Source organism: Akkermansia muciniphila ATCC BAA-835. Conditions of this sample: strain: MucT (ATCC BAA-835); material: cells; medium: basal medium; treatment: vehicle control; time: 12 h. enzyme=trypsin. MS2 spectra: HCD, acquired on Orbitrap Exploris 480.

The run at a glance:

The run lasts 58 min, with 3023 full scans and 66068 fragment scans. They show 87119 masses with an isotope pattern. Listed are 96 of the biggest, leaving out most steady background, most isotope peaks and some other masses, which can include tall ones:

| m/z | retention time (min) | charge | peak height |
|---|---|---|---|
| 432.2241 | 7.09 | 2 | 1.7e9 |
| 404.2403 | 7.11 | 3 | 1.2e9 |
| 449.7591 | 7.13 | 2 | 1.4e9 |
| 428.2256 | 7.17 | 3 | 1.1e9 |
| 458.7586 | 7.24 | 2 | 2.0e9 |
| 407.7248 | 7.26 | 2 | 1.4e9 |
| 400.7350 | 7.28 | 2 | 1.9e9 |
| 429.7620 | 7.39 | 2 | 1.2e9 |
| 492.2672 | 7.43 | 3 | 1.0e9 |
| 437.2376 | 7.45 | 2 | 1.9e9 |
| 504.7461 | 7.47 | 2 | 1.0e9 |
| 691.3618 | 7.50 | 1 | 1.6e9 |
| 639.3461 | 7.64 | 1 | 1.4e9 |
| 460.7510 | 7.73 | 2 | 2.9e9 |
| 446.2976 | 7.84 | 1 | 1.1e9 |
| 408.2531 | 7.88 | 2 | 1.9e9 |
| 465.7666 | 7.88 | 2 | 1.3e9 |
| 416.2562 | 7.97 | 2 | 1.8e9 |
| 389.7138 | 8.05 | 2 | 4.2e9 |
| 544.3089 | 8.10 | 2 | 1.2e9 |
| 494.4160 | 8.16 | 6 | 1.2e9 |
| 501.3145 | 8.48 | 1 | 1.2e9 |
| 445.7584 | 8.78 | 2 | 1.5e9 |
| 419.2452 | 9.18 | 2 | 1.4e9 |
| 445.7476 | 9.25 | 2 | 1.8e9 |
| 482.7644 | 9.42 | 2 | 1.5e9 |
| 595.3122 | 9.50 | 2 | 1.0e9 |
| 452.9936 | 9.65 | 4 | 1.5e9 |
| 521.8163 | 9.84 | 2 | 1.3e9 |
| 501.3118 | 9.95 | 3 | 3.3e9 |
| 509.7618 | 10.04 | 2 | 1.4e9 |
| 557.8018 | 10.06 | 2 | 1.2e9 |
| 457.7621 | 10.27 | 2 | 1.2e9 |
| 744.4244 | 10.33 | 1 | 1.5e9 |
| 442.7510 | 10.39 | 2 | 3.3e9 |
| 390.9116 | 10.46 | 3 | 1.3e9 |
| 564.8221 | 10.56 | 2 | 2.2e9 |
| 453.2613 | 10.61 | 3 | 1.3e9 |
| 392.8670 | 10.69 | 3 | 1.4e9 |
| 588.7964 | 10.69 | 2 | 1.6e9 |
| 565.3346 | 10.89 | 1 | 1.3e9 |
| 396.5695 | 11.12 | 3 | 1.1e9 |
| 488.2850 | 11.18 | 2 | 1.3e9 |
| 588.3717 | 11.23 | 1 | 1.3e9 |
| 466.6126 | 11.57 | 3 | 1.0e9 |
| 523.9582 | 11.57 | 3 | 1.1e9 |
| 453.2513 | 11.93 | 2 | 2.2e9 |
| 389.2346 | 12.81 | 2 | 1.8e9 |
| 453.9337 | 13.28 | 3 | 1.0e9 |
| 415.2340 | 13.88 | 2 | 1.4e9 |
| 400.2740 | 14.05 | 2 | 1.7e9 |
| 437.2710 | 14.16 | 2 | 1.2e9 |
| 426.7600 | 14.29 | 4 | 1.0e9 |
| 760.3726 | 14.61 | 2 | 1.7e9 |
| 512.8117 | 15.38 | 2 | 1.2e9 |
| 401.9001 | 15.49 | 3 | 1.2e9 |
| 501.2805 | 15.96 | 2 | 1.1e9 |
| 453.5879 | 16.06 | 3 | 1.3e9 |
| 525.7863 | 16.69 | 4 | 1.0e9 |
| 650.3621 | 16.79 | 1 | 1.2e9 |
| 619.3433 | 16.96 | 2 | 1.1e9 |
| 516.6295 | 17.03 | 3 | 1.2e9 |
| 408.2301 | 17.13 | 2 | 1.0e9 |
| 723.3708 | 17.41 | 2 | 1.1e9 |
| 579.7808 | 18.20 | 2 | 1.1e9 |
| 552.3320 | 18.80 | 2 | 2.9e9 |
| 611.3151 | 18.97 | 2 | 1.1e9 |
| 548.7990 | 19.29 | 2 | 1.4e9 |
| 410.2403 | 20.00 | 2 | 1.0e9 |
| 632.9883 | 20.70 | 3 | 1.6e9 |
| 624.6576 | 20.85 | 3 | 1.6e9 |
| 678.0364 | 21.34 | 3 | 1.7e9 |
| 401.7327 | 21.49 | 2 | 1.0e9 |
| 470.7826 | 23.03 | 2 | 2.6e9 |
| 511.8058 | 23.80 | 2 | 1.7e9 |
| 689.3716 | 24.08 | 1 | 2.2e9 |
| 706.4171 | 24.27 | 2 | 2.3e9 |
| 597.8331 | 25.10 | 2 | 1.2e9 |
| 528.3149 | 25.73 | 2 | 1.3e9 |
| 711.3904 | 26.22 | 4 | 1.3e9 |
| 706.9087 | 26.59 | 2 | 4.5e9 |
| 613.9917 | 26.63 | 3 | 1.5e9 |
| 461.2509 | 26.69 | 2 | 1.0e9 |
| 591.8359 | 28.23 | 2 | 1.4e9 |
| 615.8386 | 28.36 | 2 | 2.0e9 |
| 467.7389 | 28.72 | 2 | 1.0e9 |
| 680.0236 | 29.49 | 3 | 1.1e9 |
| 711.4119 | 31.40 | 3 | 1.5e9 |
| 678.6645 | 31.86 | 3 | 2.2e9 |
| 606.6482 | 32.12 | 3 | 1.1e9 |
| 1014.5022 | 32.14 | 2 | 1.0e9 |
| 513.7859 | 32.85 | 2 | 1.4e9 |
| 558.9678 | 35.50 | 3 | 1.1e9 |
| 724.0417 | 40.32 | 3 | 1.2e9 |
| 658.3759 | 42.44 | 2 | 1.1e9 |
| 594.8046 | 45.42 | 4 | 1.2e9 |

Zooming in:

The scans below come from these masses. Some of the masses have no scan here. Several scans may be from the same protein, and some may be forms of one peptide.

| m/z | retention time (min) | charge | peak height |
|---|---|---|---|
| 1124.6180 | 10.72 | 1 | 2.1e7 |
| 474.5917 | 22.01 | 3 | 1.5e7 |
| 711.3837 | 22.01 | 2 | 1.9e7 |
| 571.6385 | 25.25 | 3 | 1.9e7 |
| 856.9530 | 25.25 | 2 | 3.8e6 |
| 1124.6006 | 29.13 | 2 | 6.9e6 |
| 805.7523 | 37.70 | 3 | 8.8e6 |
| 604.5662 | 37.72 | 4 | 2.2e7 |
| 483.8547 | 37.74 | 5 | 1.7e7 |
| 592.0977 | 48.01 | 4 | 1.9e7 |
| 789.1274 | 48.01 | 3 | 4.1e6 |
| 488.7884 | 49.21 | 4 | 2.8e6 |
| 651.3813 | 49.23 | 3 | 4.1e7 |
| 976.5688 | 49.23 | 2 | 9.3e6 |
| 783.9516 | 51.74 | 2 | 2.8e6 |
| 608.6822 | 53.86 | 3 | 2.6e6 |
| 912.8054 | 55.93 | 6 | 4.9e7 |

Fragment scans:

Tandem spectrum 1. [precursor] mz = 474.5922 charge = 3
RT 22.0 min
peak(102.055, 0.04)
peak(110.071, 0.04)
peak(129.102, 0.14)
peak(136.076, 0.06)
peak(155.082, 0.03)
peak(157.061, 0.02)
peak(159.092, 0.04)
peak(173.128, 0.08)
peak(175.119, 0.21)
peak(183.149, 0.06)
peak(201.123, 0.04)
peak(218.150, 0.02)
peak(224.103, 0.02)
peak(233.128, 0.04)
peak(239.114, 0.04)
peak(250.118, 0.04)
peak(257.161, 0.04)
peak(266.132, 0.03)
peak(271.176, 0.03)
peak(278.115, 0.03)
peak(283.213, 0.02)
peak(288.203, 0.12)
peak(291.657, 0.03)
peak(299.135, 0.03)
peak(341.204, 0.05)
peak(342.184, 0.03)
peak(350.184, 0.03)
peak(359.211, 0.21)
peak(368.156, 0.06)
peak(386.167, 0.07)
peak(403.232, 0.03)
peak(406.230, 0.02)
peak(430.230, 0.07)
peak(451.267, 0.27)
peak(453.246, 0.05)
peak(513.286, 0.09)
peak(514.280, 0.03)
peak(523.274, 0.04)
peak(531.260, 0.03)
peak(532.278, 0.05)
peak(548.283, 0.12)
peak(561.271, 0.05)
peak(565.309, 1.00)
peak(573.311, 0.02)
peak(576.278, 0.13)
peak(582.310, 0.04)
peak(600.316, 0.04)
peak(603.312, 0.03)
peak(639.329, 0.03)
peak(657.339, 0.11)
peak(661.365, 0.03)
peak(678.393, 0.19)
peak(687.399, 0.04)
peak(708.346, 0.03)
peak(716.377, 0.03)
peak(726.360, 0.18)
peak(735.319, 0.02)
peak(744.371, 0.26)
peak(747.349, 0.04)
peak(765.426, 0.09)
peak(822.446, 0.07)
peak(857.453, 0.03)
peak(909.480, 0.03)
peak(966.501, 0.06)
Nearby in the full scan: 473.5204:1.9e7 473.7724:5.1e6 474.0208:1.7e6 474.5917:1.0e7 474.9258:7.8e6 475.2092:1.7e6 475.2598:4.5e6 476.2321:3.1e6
First choice: KMVPGSGSINYLR, probability 99%
From: Transcription termination/antitermination protein NusA (nusA, B2UQQ4)
Fragment annotation:
y1 175.12
y2 288.20
y3 451.27
y4 565.31
y5 678.39
y6 765.43
y7 822.45
y8 909.48
y9 966.50
y10(2+) 532.28
b3 359.21
b5 513.29
b6 600.32
b7 657.34
b8 744.37
b9 857.45
y2-NH3 271.18
y4-NH3 548.28
y5-NH3 661.37
y10-H2O(2+) 523.27
b3-H2O 341.20
b3-NH3 342.18
b6-H2O 582.31
b6-H2O(2+) 291.66
b7-H2O 639.33
b8-H2O 726.36
a8 716.38
int. PG 155.08
int. SI-CO 173.13
int. SI 201.12
int. NY-CO 250.12
int. NY 278.12
int. PGSG 299.14
int. PGSGS 386.17
imm(Y) 136.08

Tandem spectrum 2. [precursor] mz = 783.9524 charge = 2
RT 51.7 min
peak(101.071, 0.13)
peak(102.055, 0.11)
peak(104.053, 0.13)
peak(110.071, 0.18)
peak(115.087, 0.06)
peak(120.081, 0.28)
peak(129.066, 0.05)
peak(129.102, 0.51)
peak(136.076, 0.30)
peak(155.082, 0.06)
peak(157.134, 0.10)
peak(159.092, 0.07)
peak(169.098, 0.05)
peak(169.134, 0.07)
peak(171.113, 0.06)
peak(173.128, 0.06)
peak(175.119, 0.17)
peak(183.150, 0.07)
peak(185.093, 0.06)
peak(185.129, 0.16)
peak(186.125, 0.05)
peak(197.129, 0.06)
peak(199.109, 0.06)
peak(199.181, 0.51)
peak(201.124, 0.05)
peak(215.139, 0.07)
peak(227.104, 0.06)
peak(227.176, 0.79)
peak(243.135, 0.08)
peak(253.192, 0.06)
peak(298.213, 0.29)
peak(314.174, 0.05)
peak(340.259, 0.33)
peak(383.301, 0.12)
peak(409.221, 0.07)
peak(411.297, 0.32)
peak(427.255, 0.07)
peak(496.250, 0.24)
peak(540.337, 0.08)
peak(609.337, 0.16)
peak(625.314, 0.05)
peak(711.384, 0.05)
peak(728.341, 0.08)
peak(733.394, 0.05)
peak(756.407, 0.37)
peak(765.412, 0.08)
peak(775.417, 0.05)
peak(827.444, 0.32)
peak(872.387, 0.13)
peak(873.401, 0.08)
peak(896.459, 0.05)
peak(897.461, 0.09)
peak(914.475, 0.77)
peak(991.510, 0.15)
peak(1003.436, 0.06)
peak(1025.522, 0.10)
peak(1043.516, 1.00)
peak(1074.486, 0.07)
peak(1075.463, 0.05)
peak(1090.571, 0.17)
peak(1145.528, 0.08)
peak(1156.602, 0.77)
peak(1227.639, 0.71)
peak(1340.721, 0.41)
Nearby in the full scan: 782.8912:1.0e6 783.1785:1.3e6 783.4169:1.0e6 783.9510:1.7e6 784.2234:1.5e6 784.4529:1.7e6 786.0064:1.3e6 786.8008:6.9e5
First choice: ILLALESAFLSAYR, probability 99%
From: Transcription termination/antitermination protein NusA (nusA, B2UQQ4)
Fragment annotation:
y1 175.12
y3 409.22
y4 496.25
y5 609.34
y6 756.41
y7 827.44
y8 914.48
y9 1043.52
y10 1156.60
y11 1227.64
y12 1340.72
b2 227.18
b3 340.26
b4 411.30
y8-H2O 896.46
a2 199.18
a4 383.30
int. LA-CO 157.13
int. LS-CO 173.13
int. LA 185.13
int. LS 201.12
int. LE-CO 215.14
int. LE 243.14
int. LLA 298.21
int. ALE 314.17
int. LALE 427.26
imm(E) 102.06
imm(F) 120.08
imm(Y) 136.08

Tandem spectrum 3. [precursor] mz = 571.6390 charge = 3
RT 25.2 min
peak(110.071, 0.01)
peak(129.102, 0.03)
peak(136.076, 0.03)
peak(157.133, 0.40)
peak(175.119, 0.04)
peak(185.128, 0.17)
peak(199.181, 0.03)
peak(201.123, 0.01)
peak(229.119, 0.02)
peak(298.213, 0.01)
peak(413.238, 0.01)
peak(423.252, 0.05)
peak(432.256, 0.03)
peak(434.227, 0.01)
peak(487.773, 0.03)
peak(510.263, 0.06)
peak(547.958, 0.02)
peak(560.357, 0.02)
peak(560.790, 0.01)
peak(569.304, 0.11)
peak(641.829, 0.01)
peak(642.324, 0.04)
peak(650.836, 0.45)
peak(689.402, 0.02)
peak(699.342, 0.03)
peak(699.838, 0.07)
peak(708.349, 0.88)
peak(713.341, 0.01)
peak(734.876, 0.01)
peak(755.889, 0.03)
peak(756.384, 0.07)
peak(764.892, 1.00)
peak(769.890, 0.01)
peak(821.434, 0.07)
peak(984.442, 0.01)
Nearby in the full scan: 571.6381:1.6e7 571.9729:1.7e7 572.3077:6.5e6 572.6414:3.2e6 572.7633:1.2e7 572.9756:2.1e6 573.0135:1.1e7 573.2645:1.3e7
First choice: ALIDYYEREKGLSR, probability 99%
From: Transcription termination/antitermination protein NusA (nusA, B2UQQ4)
Fragment annotation:
y1 175.12
y4 432.26
y5 560.36
y7(2+) 423.25
y8(2+) 487.77
y9(2+) 569.30
y10(2+) 650.84
y11(2+) 708.35
y12(2+) 764.89
y12(3+) 510.26
y13(2+) 821.43
y13(3+) 547.96
b2 185.13
b3 298.21
b4 413.24
b13(2+) 769.89
y9-NH3(2+) 560.79
y10-H2O(2+) 641.83
y10-NH3(2+) 642.32
y11-H2O(2+) 699.34
y11-NH3(2+) 699.84
y12-H2O(2+) 755.89
y12-NH3(2+) 756.38
a2 157.13
int. LS 201.12
int. ID 229.12
imm(Y) 136.08

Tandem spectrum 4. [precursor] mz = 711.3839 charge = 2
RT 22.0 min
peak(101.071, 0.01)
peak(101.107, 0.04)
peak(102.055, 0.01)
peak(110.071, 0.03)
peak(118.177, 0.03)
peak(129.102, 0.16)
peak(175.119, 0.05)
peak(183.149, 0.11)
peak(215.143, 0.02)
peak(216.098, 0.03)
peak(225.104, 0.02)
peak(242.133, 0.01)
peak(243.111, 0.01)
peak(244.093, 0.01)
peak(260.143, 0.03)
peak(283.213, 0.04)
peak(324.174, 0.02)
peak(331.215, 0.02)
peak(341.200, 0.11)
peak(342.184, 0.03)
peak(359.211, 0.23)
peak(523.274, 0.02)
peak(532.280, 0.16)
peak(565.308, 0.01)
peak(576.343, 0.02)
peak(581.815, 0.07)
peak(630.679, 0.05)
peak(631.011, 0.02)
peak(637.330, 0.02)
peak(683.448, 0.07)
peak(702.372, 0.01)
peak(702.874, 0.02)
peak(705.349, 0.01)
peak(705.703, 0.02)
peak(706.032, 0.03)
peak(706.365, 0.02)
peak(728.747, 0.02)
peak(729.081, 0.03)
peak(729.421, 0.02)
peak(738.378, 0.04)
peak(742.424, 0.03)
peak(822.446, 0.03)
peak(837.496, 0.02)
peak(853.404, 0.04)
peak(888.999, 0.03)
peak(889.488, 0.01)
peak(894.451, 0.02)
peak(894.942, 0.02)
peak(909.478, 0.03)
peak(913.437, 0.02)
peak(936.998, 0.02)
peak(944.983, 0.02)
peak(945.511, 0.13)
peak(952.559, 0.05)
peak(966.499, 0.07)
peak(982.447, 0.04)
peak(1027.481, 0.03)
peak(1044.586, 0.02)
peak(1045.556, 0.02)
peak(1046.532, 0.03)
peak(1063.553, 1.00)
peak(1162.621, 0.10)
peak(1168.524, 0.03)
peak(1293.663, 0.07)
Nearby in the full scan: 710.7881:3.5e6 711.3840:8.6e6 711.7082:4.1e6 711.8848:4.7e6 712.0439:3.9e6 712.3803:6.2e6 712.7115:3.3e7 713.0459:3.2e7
Same neutral mass as scan 1, in a different charge state and at about the same time. The peaks in common include that scan's b3, y1, y4, y7, y8, y9 and y10(2+).
First choice: KMVPGSGSINYLR, probability 99%
From: Transcription termination/antitermination protein NusA (nusA, B2UQQ4)
Fragment annotation:
y1 175.12
y4 565.31
y7 822.45
y8 909.48
y9 966.50
y10 1063.55
y10(2+) 532.28
y11 1162.62
y11(2+) 581.82
y12 1293.66
b2 260.14
b3 359.21
y10-NH3 1046.53
y10-H2O(2+) 523.27
b2-H2O 242.13
b3-H2O 341.20
b3-NH3 342.18
a1 101.11
a3 331.22
precursor-H2O(2+) 702.37
precursor-NH3(2+) 702.87

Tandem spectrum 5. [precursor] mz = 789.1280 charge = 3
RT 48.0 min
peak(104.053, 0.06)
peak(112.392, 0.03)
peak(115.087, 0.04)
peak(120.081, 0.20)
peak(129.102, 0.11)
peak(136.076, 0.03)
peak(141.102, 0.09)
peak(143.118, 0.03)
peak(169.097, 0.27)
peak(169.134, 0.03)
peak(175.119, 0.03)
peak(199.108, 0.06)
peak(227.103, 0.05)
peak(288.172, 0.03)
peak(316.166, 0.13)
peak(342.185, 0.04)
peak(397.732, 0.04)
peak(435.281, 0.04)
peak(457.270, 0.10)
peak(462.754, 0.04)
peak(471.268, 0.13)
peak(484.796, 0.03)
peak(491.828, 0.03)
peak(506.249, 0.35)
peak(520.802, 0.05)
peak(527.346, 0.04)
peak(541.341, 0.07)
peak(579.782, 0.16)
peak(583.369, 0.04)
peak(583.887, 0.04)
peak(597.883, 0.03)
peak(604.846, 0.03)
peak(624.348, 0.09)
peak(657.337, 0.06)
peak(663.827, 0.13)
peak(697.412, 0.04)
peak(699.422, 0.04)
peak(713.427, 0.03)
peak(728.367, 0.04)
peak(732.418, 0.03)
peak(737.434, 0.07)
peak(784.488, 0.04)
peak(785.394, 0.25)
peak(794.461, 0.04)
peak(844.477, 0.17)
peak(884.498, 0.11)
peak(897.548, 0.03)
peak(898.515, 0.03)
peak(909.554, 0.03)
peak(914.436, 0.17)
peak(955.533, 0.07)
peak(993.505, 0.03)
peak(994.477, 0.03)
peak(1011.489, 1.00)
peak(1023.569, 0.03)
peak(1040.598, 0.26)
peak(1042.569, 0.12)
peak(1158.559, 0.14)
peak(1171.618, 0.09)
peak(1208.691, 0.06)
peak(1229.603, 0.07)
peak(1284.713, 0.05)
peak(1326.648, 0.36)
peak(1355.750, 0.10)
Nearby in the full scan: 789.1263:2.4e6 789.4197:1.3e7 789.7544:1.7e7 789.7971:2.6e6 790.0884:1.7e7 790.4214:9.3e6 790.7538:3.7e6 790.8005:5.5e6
First choice: GLSREKILLALESAFLSAYRK, probability 90%
From: Transcription termination/antitermination protein NusA (nusA, B2UQQ4)
Fragment annotation:
y5 624.35
y6 737.43
y7 884.50
y8 955.53
y9 1042.57
y10 1171.62
y11 1284.71
y12 1355.75
b8 897.55
b10(2+) 541.34
b11(2+) 597.88
y1-H2O 129.10
b13-NH3(2+) 697.41
b19-NH3(2+) 1023.57
a2 143.12
imm(F) 120.08
imm(Y) 136.08
Probable second peptide in the scan: MPIKINFPVPAFPEGASFFTR (3+, m/z 789.42): y1 175.12, b3 342.19, b5 583.37, y5 657.34, y7 785.39, b7 844.48, y8 914.44, y9 1011.49, b9 1040.60, y10 1158.56, b11 1208.69, y11 1229.60, y12 1326.65

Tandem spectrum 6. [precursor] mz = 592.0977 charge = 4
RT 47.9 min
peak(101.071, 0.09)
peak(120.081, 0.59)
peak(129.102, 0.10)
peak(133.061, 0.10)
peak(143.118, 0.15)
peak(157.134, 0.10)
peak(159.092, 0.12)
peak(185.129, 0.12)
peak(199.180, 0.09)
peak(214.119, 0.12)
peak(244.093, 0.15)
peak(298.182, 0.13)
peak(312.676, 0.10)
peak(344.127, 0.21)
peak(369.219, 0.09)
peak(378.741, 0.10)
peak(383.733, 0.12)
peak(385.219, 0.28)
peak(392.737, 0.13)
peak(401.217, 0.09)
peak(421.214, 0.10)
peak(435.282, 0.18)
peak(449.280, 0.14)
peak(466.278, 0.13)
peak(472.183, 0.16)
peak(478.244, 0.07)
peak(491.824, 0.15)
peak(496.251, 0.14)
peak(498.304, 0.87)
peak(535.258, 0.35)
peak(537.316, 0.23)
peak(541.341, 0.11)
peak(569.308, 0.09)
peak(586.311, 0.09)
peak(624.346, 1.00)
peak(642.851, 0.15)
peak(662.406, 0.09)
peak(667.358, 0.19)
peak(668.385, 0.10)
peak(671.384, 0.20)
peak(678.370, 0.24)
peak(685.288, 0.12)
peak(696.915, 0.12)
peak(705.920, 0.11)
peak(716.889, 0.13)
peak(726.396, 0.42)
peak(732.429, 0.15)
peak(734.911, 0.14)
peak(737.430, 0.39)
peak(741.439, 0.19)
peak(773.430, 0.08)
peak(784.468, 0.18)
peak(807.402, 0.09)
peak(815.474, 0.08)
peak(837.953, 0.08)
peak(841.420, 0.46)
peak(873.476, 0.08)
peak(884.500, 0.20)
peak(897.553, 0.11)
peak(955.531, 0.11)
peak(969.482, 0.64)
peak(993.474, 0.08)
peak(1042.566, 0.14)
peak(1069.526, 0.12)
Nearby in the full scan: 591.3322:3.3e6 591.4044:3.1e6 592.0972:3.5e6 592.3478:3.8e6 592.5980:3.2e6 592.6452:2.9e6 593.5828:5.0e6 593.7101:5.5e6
Same neutral mass as scan 5, at another charge and at about the same time. Shared peaks include scan 5's b8, b10(2+), y5, y6, y7, y8 and y9.
First choice: GLSREKILLALESAFLSAYRK, probability 99%
From: Transcription termination/antitermination protein NusA (nusA, B2UQQ4)
Fragment annotation:
y3 466.28
y4 537.32
y5 624.35
y5(2+) 312.68
y6 737.43
y6(2+) 369.22
y7 884.50
y8 955.53
y9 1042.57
y10(2+) 586.31
y11(2+) 642.85
y12(2+) 678.37
y13(2+) 734.91
y19(3+) 732.43
b6 671.38
b7 784.47
b7(2+) 392.74
b8 897.55
b8(2+) 449.28
b10(2+) 541.34
b12(2+) 662.41
b13(2+) 705.92
b14(2+) 741.44
y1-H2O 129.10
y13-NH3(2+) 726.40
b7-H2O(2+) 383.73
b13-H2O(2+) 696.92
a2 143.12
int. LA-CO 157.13
int. LA 185.13
int. SAYR 478.24
imm(F) 120.08

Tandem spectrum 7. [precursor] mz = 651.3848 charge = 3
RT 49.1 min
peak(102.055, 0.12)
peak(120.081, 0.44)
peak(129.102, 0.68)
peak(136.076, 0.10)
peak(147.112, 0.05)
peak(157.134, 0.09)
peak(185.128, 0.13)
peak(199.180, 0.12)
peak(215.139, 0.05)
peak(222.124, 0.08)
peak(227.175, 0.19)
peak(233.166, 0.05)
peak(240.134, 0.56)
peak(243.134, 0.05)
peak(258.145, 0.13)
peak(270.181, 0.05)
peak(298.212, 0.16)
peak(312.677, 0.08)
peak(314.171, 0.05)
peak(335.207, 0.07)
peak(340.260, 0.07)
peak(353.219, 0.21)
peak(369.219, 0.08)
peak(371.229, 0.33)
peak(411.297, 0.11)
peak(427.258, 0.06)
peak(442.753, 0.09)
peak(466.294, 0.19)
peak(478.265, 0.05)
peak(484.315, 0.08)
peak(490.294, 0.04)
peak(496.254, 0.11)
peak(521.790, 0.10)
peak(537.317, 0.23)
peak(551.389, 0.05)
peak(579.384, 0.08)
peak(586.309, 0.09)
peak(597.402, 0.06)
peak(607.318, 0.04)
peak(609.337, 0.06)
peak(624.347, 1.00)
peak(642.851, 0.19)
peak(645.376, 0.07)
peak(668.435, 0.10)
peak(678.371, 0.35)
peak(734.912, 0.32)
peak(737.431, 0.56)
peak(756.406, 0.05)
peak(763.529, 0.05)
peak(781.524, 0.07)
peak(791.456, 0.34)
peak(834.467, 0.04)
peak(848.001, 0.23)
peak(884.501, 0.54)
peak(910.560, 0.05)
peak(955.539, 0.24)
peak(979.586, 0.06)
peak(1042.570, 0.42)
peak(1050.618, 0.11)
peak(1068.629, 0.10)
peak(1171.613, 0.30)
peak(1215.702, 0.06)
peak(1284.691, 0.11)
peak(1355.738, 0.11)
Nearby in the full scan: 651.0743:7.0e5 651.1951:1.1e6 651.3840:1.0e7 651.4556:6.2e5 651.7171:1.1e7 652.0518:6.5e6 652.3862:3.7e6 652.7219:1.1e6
Compared with scan 6, this peptide measures about 413.23 Da lighter. The peaks in common include that scan's y6(2+), y7, y8, y9, y10(2+), y11(2+), y12(2+) and y13(2+). Shifted by that mass: scan 6's b7 to 371.23 (b3 here), b8 to 484.32 (b4 here).
First choice: EKILLALESAFLSAYRK, probability 90%
From: Transcription termination/antitermination protein NusA (nusA, B2UQQ4)
Fragment annotation:
y1 147.11
y4 537.32
y5 624.35
y5(2+) 312.68
y6 737.43
y6(2+) 369.22
y7 884.50
y7(2+) 442.75
y8 955.54
y9 1042.57
y9(2+) 521.79
y10 1171.61
y10(2+) 586.31
y11 1284.69
y11(2+) 642.85
y12 1355.74
y12(2+) 678.37
y13(2+) 734.91
y14(2+) 791.46
y15(2+) 848.00
b2 258.15
b3 371.23
b4 484.32
b5 597.40
b6 668.44
b7 781.52
b8 910.56
b10 1068.63
b11 1215.70
y1-H2O 129.10
y5-NH3 607.32
b2-H2O 240.13
b3-H2O 353.22
b5-H2O 579.38
b9-H2O 979.59
b9-H2O(2+) 490.29
b10-H2O 1050.62
a1 102.06
precursor-H2O(3+) 645.38
int. LA-CO 157.13
int. LA 185.13
int. IL-CO 199.18
int. LE-CO 215.14
int. IL 227.18
int. LE 243.13
int. LLA 298.21
int. ALE 314.17
int. ILL 340.26
int. ILLA 411.30
int. LALE 427.26
imm(F) 120.08
imm(Y) 136.08

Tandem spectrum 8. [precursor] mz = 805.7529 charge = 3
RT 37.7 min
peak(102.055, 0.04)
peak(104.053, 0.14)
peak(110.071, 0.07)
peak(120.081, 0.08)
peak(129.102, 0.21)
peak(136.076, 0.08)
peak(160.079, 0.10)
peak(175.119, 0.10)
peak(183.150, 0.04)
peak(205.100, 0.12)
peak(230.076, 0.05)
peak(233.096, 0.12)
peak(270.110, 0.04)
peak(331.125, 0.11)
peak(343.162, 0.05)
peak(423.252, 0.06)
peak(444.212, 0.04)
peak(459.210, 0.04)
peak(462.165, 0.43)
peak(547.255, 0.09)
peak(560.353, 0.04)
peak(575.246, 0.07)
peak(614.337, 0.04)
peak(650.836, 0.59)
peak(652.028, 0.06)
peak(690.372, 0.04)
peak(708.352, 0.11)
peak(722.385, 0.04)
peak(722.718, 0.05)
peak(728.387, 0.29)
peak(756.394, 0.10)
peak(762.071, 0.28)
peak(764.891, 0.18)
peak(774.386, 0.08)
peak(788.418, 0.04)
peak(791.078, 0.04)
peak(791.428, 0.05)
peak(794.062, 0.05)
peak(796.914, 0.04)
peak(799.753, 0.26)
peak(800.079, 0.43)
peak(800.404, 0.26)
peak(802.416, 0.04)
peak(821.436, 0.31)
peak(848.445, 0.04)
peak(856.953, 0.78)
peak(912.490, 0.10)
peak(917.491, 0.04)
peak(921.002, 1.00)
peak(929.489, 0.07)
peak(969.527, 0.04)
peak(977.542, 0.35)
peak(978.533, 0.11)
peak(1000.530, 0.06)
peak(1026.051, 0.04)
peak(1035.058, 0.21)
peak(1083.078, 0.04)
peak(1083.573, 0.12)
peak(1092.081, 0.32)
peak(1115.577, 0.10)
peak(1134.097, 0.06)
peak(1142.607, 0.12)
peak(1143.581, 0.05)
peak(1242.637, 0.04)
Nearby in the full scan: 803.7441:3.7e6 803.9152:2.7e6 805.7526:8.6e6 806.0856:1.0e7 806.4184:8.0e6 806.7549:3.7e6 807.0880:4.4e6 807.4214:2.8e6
Relative to scan 3, the neutral mass is about 702.34 Da heavier. Shared peaks include scan 3's y1, y5, y7(2+), y10(2+), y11(2+), y12(2+) and y13(2+). Shifted by that mass: that scan's b4 to 1115.58 (b10 here).
First choice: MTNDIKALIDYYEREKGLSR, probability 99%
From: Transcription termination/antitermination protein NusA (nusA, B2UQQ4)
Fragment annotation:
y1 175.12
y5 560.35
y7(2+) 423.25
y10(2+) 650.84
y11(2+) 708.35
y12(2+) 764.89
y13(2+) 821.44
y14(2+) 856.95
y15(2+) 921.00
y16(2+) 977.54
y17(2+) 1035.06
y17(3+) 690.37
y18(2+) 1092.08
y18(3+) 728.39
y19(2+) 1142.61
y19(3+) 762.07
b2 233.10
b4 462.17
b5 575.25
b7 774.39
b10 1115.58
y14-NH3(2+) 848.45
y15-NH3(2+) 912.49
y17-H2O(2+) 1026.05
y18-H2O(2+) 1083.08
y18-NH3(2+) 1083.57
y19-NH3(2+) 1134.10
a2 205.10
a5 547.26
precursor-H2O(3+) 799.75
precursor-NH3(3+) 800.08
int. ND 230.08
int. TND 331.13
int. NDI 343.16
int. TNDI 444.21
imm(E) 102.06
imm(M) 104.05
imm(Y) 136.08

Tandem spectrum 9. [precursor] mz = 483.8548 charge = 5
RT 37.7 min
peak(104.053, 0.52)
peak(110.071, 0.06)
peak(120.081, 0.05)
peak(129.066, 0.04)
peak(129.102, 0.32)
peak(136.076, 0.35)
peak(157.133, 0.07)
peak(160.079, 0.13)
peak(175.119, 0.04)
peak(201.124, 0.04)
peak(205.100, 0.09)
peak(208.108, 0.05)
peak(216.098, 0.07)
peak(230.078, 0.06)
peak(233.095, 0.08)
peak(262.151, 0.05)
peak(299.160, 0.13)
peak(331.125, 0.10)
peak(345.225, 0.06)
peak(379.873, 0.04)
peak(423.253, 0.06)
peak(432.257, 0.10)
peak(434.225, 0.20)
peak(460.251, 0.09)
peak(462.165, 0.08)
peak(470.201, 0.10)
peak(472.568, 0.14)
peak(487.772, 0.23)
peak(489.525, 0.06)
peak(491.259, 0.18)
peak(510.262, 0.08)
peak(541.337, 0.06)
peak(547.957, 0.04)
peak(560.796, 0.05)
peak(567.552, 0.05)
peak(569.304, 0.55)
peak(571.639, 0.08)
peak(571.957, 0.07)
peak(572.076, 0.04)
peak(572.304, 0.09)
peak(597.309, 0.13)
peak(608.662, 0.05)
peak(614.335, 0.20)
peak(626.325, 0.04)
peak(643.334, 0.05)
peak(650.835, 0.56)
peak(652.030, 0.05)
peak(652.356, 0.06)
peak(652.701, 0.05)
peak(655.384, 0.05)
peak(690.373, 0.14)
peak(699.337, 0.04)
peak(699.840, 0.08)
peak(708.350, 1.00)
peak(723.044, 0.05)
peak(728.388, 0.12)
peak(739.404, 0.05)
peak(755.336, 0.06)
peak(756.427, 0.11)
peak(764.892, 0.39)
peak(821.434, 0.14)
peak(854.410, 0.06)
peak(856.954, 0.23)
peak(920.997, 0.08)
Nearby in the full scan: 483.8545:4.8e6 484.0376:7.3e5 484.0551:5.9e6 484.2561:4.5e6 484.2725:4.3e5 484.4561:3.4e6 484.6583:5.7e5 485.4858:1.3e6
Same neutral mass as scan 8, in a different charge state and at about the same time. Shared peaks include that scan's y10(2+), y11(2+), y12(2+), y13(2+), y14(2+), y15(2+), y17(3+) and y18(3+).
First choice: MTNDIKALIDYYEREKGLSR, probability 99%
From: Transcription termination/antitermination protein NusA (nusA, B2UQQ4)
Fragment annotation:
y1 175.12
y2 262.15
y4 432.26
y7(2+) 423.25
y8(2+) 487.77
y9(2+) 569.30
y9(3+) 379.87
y10(2+) 650.84
y10(3+) 434.23
y11(2+) 708.35
y11(3+) 472.57
y12(2+) 764.89
y12(3+) 510.26
y13(2+) 821.43
y13(3+) 547.96
y14(2+) 856.95
y14(3+) 571.64
y15(2+) 921.00
y15(3+) 614.34
y16(3+) 652.03
y17(3+) 690.37
y18(3+) 728.39
b2 233.10
b4 462.17
y9-NH3(2+) 560.80
y11-H2O(2+) 699.34
y11-NH3(2+) 699.84
a2 205.10
int. LS 201.12
int. TN 216.10
int. ND 230.08
int. TND 331.13
imm(M) 104.05
imm(Y) 136.08

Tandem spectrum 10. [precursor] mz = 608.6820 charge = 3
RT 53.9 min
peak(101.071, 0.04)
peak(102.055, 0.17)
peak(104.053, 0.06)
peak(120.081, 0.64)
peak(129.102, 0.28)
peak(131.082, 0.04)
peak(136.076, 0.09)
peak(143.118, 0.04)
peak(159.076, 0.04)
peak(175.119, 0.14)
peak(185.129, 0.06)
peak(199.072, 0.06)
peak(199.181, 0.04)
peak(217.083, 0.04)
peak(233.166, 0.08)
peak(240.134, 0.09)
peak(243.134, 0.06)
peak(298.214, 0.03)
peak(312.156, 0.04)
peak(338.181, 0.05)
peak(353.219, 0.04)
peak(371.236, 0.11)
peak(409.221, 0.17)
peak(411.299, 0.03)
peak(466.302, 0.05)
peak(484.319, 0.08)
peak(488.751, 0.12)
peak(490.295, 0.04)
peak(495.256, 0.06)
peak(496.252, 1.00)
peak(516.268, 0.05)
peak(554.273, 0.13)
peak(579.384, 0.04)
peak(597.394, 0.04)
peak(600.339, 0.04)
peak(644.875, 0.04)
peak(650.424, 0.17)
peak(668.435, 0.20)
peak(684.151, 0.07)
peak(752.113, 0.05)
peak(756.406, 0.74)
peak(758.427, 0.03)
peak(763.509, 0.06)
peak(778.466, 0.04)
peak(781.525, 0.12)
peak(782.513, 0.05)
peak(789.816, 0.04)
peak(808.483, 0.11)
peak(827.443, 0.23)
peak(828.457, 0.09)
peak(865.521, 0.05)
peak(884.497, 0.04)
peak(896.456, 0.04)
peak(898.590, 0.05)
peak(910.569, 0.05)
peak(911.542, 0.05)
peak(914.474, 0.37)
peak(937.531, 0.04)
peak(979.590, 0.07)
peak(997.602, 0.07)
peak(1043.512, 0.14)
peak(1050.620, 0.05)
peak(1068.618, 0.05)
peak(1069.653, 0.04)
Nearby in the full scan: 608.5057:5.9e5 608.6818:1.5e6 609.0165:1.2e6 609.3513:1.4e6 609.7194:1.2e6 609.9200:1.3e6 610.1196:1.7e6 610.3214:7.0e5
Compared with scan 7, the neutral mass is about 128.11 Da lighter. Recurring here: that scan's b3, b4, b5, b6, b7, b8 and b10. Shifted by that mass: that scan's y7 to 756.41 (y6 here), y8 to 827.44 (y7 here), y9 to 914.47 (y8 here), y10 to 1043.51 (y9 here).
First choice: EKILLALESAFLSAYR, probability 99%
From: Transcription termination/antitermination protein NusA (nusA, B2UQQ4)
Fragment annotation:
y1 175.12
y2 338.18
y3 409.22
y4 496.25
y6 756.41
y7 827.44
y8 914.47
y9 1043.51
b3 371.24
b4 484.32
b5 597.39
b6 668.44
b7 781.53
b8 910.57
b9 997.60
b10 1068.62
y8-H2O 896.46
b2-H2O 240.13
b3-H2O 353.22
b4-H2O 466.30
b5-H2O 579.38
b6-H2O 650.42
b7-H2O 763.51
b9-H2O 979.59
b9-H2O(2+) 490.30
b10-H2O 1050.62
a1 102.06
int. SA-CO 131.08
int. SA 159.08
int. LA 185.13
int. ES-H2O 199.07
int. ES 217.08
int. LE 243.13
int. LLA 298.21
int. ILLA 411.30
imm(F) 120.08
imm(Y) 136.08

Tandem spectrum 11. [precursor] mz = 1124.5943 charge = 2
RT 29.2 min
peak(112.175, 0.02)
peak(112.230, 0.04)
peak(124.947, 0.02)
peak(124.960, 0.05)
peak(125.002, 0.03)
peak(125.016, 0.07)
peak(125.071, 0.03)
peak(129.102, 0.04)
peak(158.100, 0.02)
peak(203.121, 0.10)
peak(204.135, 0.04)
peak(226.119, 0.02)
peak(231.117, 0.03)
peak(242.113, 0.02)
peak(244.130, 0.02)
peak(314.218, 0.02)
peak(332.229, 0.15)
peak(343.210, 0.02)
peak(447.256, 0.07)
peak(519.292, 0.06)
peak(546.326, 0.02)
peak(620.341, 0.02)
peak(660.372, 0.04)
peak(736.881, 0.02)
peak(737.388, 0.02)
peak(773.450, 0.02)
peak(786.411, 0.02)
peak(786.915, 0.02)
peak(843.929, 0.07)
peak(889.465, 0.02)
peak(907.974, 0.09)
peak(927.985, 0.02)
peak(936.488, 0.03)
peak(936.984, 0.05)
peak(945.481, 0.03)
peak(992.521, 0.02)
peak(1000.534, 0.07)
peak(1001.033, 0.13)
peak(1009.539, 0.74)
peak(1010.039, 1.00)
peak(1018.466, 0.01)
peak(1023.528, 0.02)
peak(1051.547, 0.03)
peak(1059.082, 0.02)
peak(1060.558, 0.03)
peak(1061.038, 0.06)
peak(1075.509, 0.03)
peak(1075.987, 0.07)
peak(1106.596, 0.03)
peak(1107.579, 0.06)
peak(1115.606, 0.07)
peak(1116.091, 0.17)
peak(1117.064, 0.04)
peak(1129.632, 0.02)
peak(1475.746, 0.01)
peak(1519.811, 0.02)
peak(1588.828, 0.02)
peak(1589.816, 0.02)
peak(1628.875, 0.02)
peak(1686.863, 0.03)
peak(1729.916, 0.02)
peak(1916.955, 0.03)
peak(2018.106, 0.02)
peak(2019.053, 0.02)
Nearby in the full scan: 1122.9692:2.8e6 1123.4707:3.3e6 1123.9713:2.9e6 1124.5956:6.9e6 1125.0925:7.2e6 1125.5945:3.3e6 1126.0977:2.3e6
First choice: MVPGSGSINYLRAEINVDKGK, probability 99%
From: Transcription termination/antitermination protein NusA (nusA, B2UQQ4)
Fragment annotation:
y2 204.14
y3 332.23
y4 447.26
y5 546.33
y6 660.37
y7 773.45
y10 1129.63
y13 1519.81
y19 2018.11
y19(2+) 1009.54
y20(2+) 1059.08
b2 231.12
b14 1475.75
b15 1588.83
b18 1916.96
b20(2+) 1051.55
y1-H2O 129.10
y3-H2O 314.22
y19-H2O(2+) 1000.53
y19-NH3(2+) 1001.03
b15-NH3(2+) 786.41
a2 203.12
precursor-H2O(2+) 1115.61
precursor-NH3(2+) 1116.09
int. PGS 242.11
int. DK 244.13
b15-NH3(2+) M+1 786.92
y19(2+) M+1 1010.04

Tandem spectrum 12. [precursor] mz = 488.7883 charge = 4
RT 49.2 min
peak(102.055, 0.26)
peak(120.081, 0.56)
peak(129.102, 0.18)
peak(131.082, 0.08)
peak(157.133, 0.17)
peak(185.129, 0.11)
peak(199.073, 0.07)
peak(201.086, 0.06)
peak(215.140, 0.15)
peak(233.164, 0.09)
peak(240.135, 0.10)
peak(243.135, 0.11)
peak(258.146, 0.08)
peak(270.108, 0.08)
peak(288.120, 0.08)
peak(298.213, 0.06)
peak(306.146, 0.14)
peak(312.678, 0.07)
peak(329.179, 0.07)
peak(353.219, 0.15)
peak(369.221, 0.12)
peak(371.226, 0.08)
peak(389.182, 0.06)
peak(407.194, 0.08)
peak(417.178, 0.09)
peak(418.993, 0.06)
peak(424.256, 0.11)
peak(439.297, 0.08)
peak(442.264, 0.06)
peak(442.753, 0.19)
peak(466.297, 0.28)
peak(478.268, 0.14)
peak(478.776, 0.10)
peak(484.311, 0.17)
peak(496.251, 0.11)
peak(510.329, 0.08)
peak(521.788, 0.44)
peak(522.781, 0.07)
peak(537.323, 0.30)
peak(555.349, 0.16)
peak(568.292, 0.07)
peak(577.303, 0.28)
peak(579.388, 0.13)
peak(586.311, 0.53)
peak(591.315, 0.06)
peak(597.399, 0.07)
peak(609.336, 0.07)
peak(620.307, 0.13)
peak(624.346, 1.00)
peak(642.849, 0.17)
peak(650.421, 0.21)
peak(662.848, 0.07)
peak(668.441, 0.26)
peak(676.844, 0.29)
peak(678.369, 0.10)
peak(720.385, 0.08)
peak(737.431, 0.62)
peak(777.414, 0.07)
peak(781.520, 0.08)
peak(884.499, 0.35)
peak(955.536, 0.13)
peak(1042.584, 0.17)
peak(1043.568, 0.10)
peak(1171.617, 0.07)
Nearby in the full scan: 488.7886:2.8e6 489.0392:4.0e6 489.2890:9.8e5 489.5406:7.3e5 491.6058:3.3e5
The same neutral mass as scan 7, in a different charge state and at about the same time. Recurring here: that scan's y7(2+), y8, y9, y9(2+), y10, y10(2+), y11(2+) and y12(2+).
First choice: EKILLALESAFLSAYRK, probability 99%
From: Transcription termination/antitermination protein NusA (nusA, B2UQQ4)
Fragment annotation:
y4 537.32
y5 624.35
y5(2+) 312.68
y6 737.43
y6(2+) 369.22
y7 884.50
y7(2+) 442.75
y8 955.54
y8(2+) 478.27
y9 1042.58
y9(2+) 521.79
y10 1171.62
y10(2+) 586.31
y11(2+) 642.85
y12(2+) 678.37
b2 258.15
b3 371.23
b4 484.31
b5 597.40
b6 668.44
b7 781.52
y1-H2O 129.10
y10-H2O(2+) 577.30
b2-H2O 240.14
b3-H2O 353.22
b4-H2O 466.30
b5-H2O 579.39
b6-H2O 650.42
a1 102.06
int. LA-CO 157.13
int. LA 185.13
int. LE-CO 215.14
int. LE 243.14
int. ESA-H2O 270.11
int. ESA 288.12
int. LLA 298.21
int. SAF 306.15
imm(F) 120.08

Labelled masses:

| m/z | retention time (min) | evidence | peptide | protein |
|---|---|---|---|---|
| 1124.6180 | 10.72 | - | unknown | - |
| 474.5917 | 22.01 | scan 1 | KMVPGSGSINYLR | nusA |
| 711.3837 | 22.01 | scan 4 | KMVPGSGSINYLR | nusA |
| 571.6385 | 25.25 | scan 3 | ALIDYYEREKGLSR | nusA |
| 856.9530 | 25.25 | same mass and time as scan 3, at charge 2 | ALIDYYEREKGLSR | nusA |
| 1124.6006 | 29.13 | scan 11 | MVPGSGSINYLRAEINVDKGK | nusA |
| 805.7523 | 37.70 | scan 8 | MTNDIKALIDYYEREKGLSR | nusA |
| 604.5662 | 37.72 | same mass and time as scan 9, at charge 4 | MTNDIKALIDYYEREKGLSR | nusA |
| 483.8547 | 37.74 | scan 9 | MTNDIKALIDYYEREKGLSR | nusA |
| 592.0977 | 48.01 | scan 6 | GLSREKILLALESAFLSAYRK | nusA |
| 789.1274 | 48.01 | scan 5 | GLSREKILLALESAFLSAYRK | nusA |
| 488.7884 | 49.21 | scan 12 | EKILLALESAFLSAYRK | nusA |
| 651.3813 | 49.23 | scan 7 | EKILLALESAFLSAYRK | nusA |
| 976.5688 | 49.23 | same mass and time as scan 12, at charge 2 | EKILLALESAFLSAYRK | nusA |
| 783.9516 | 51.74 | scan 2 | ILLALESAFLSAYR | nusA |
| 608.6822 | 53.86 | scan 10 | EKILLALESAFLSAYR | nusA |
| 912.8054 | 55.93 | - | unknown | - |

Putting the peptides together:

- Scans 1, 2, 3, 4, 5, 6, 7, 8, 9, 10, 11 and 12: 8 peptides of Transcription termination/antitermination protein NusA (nusA, B2UQQ4). These scans cover residues 1-58 of its 431 residues.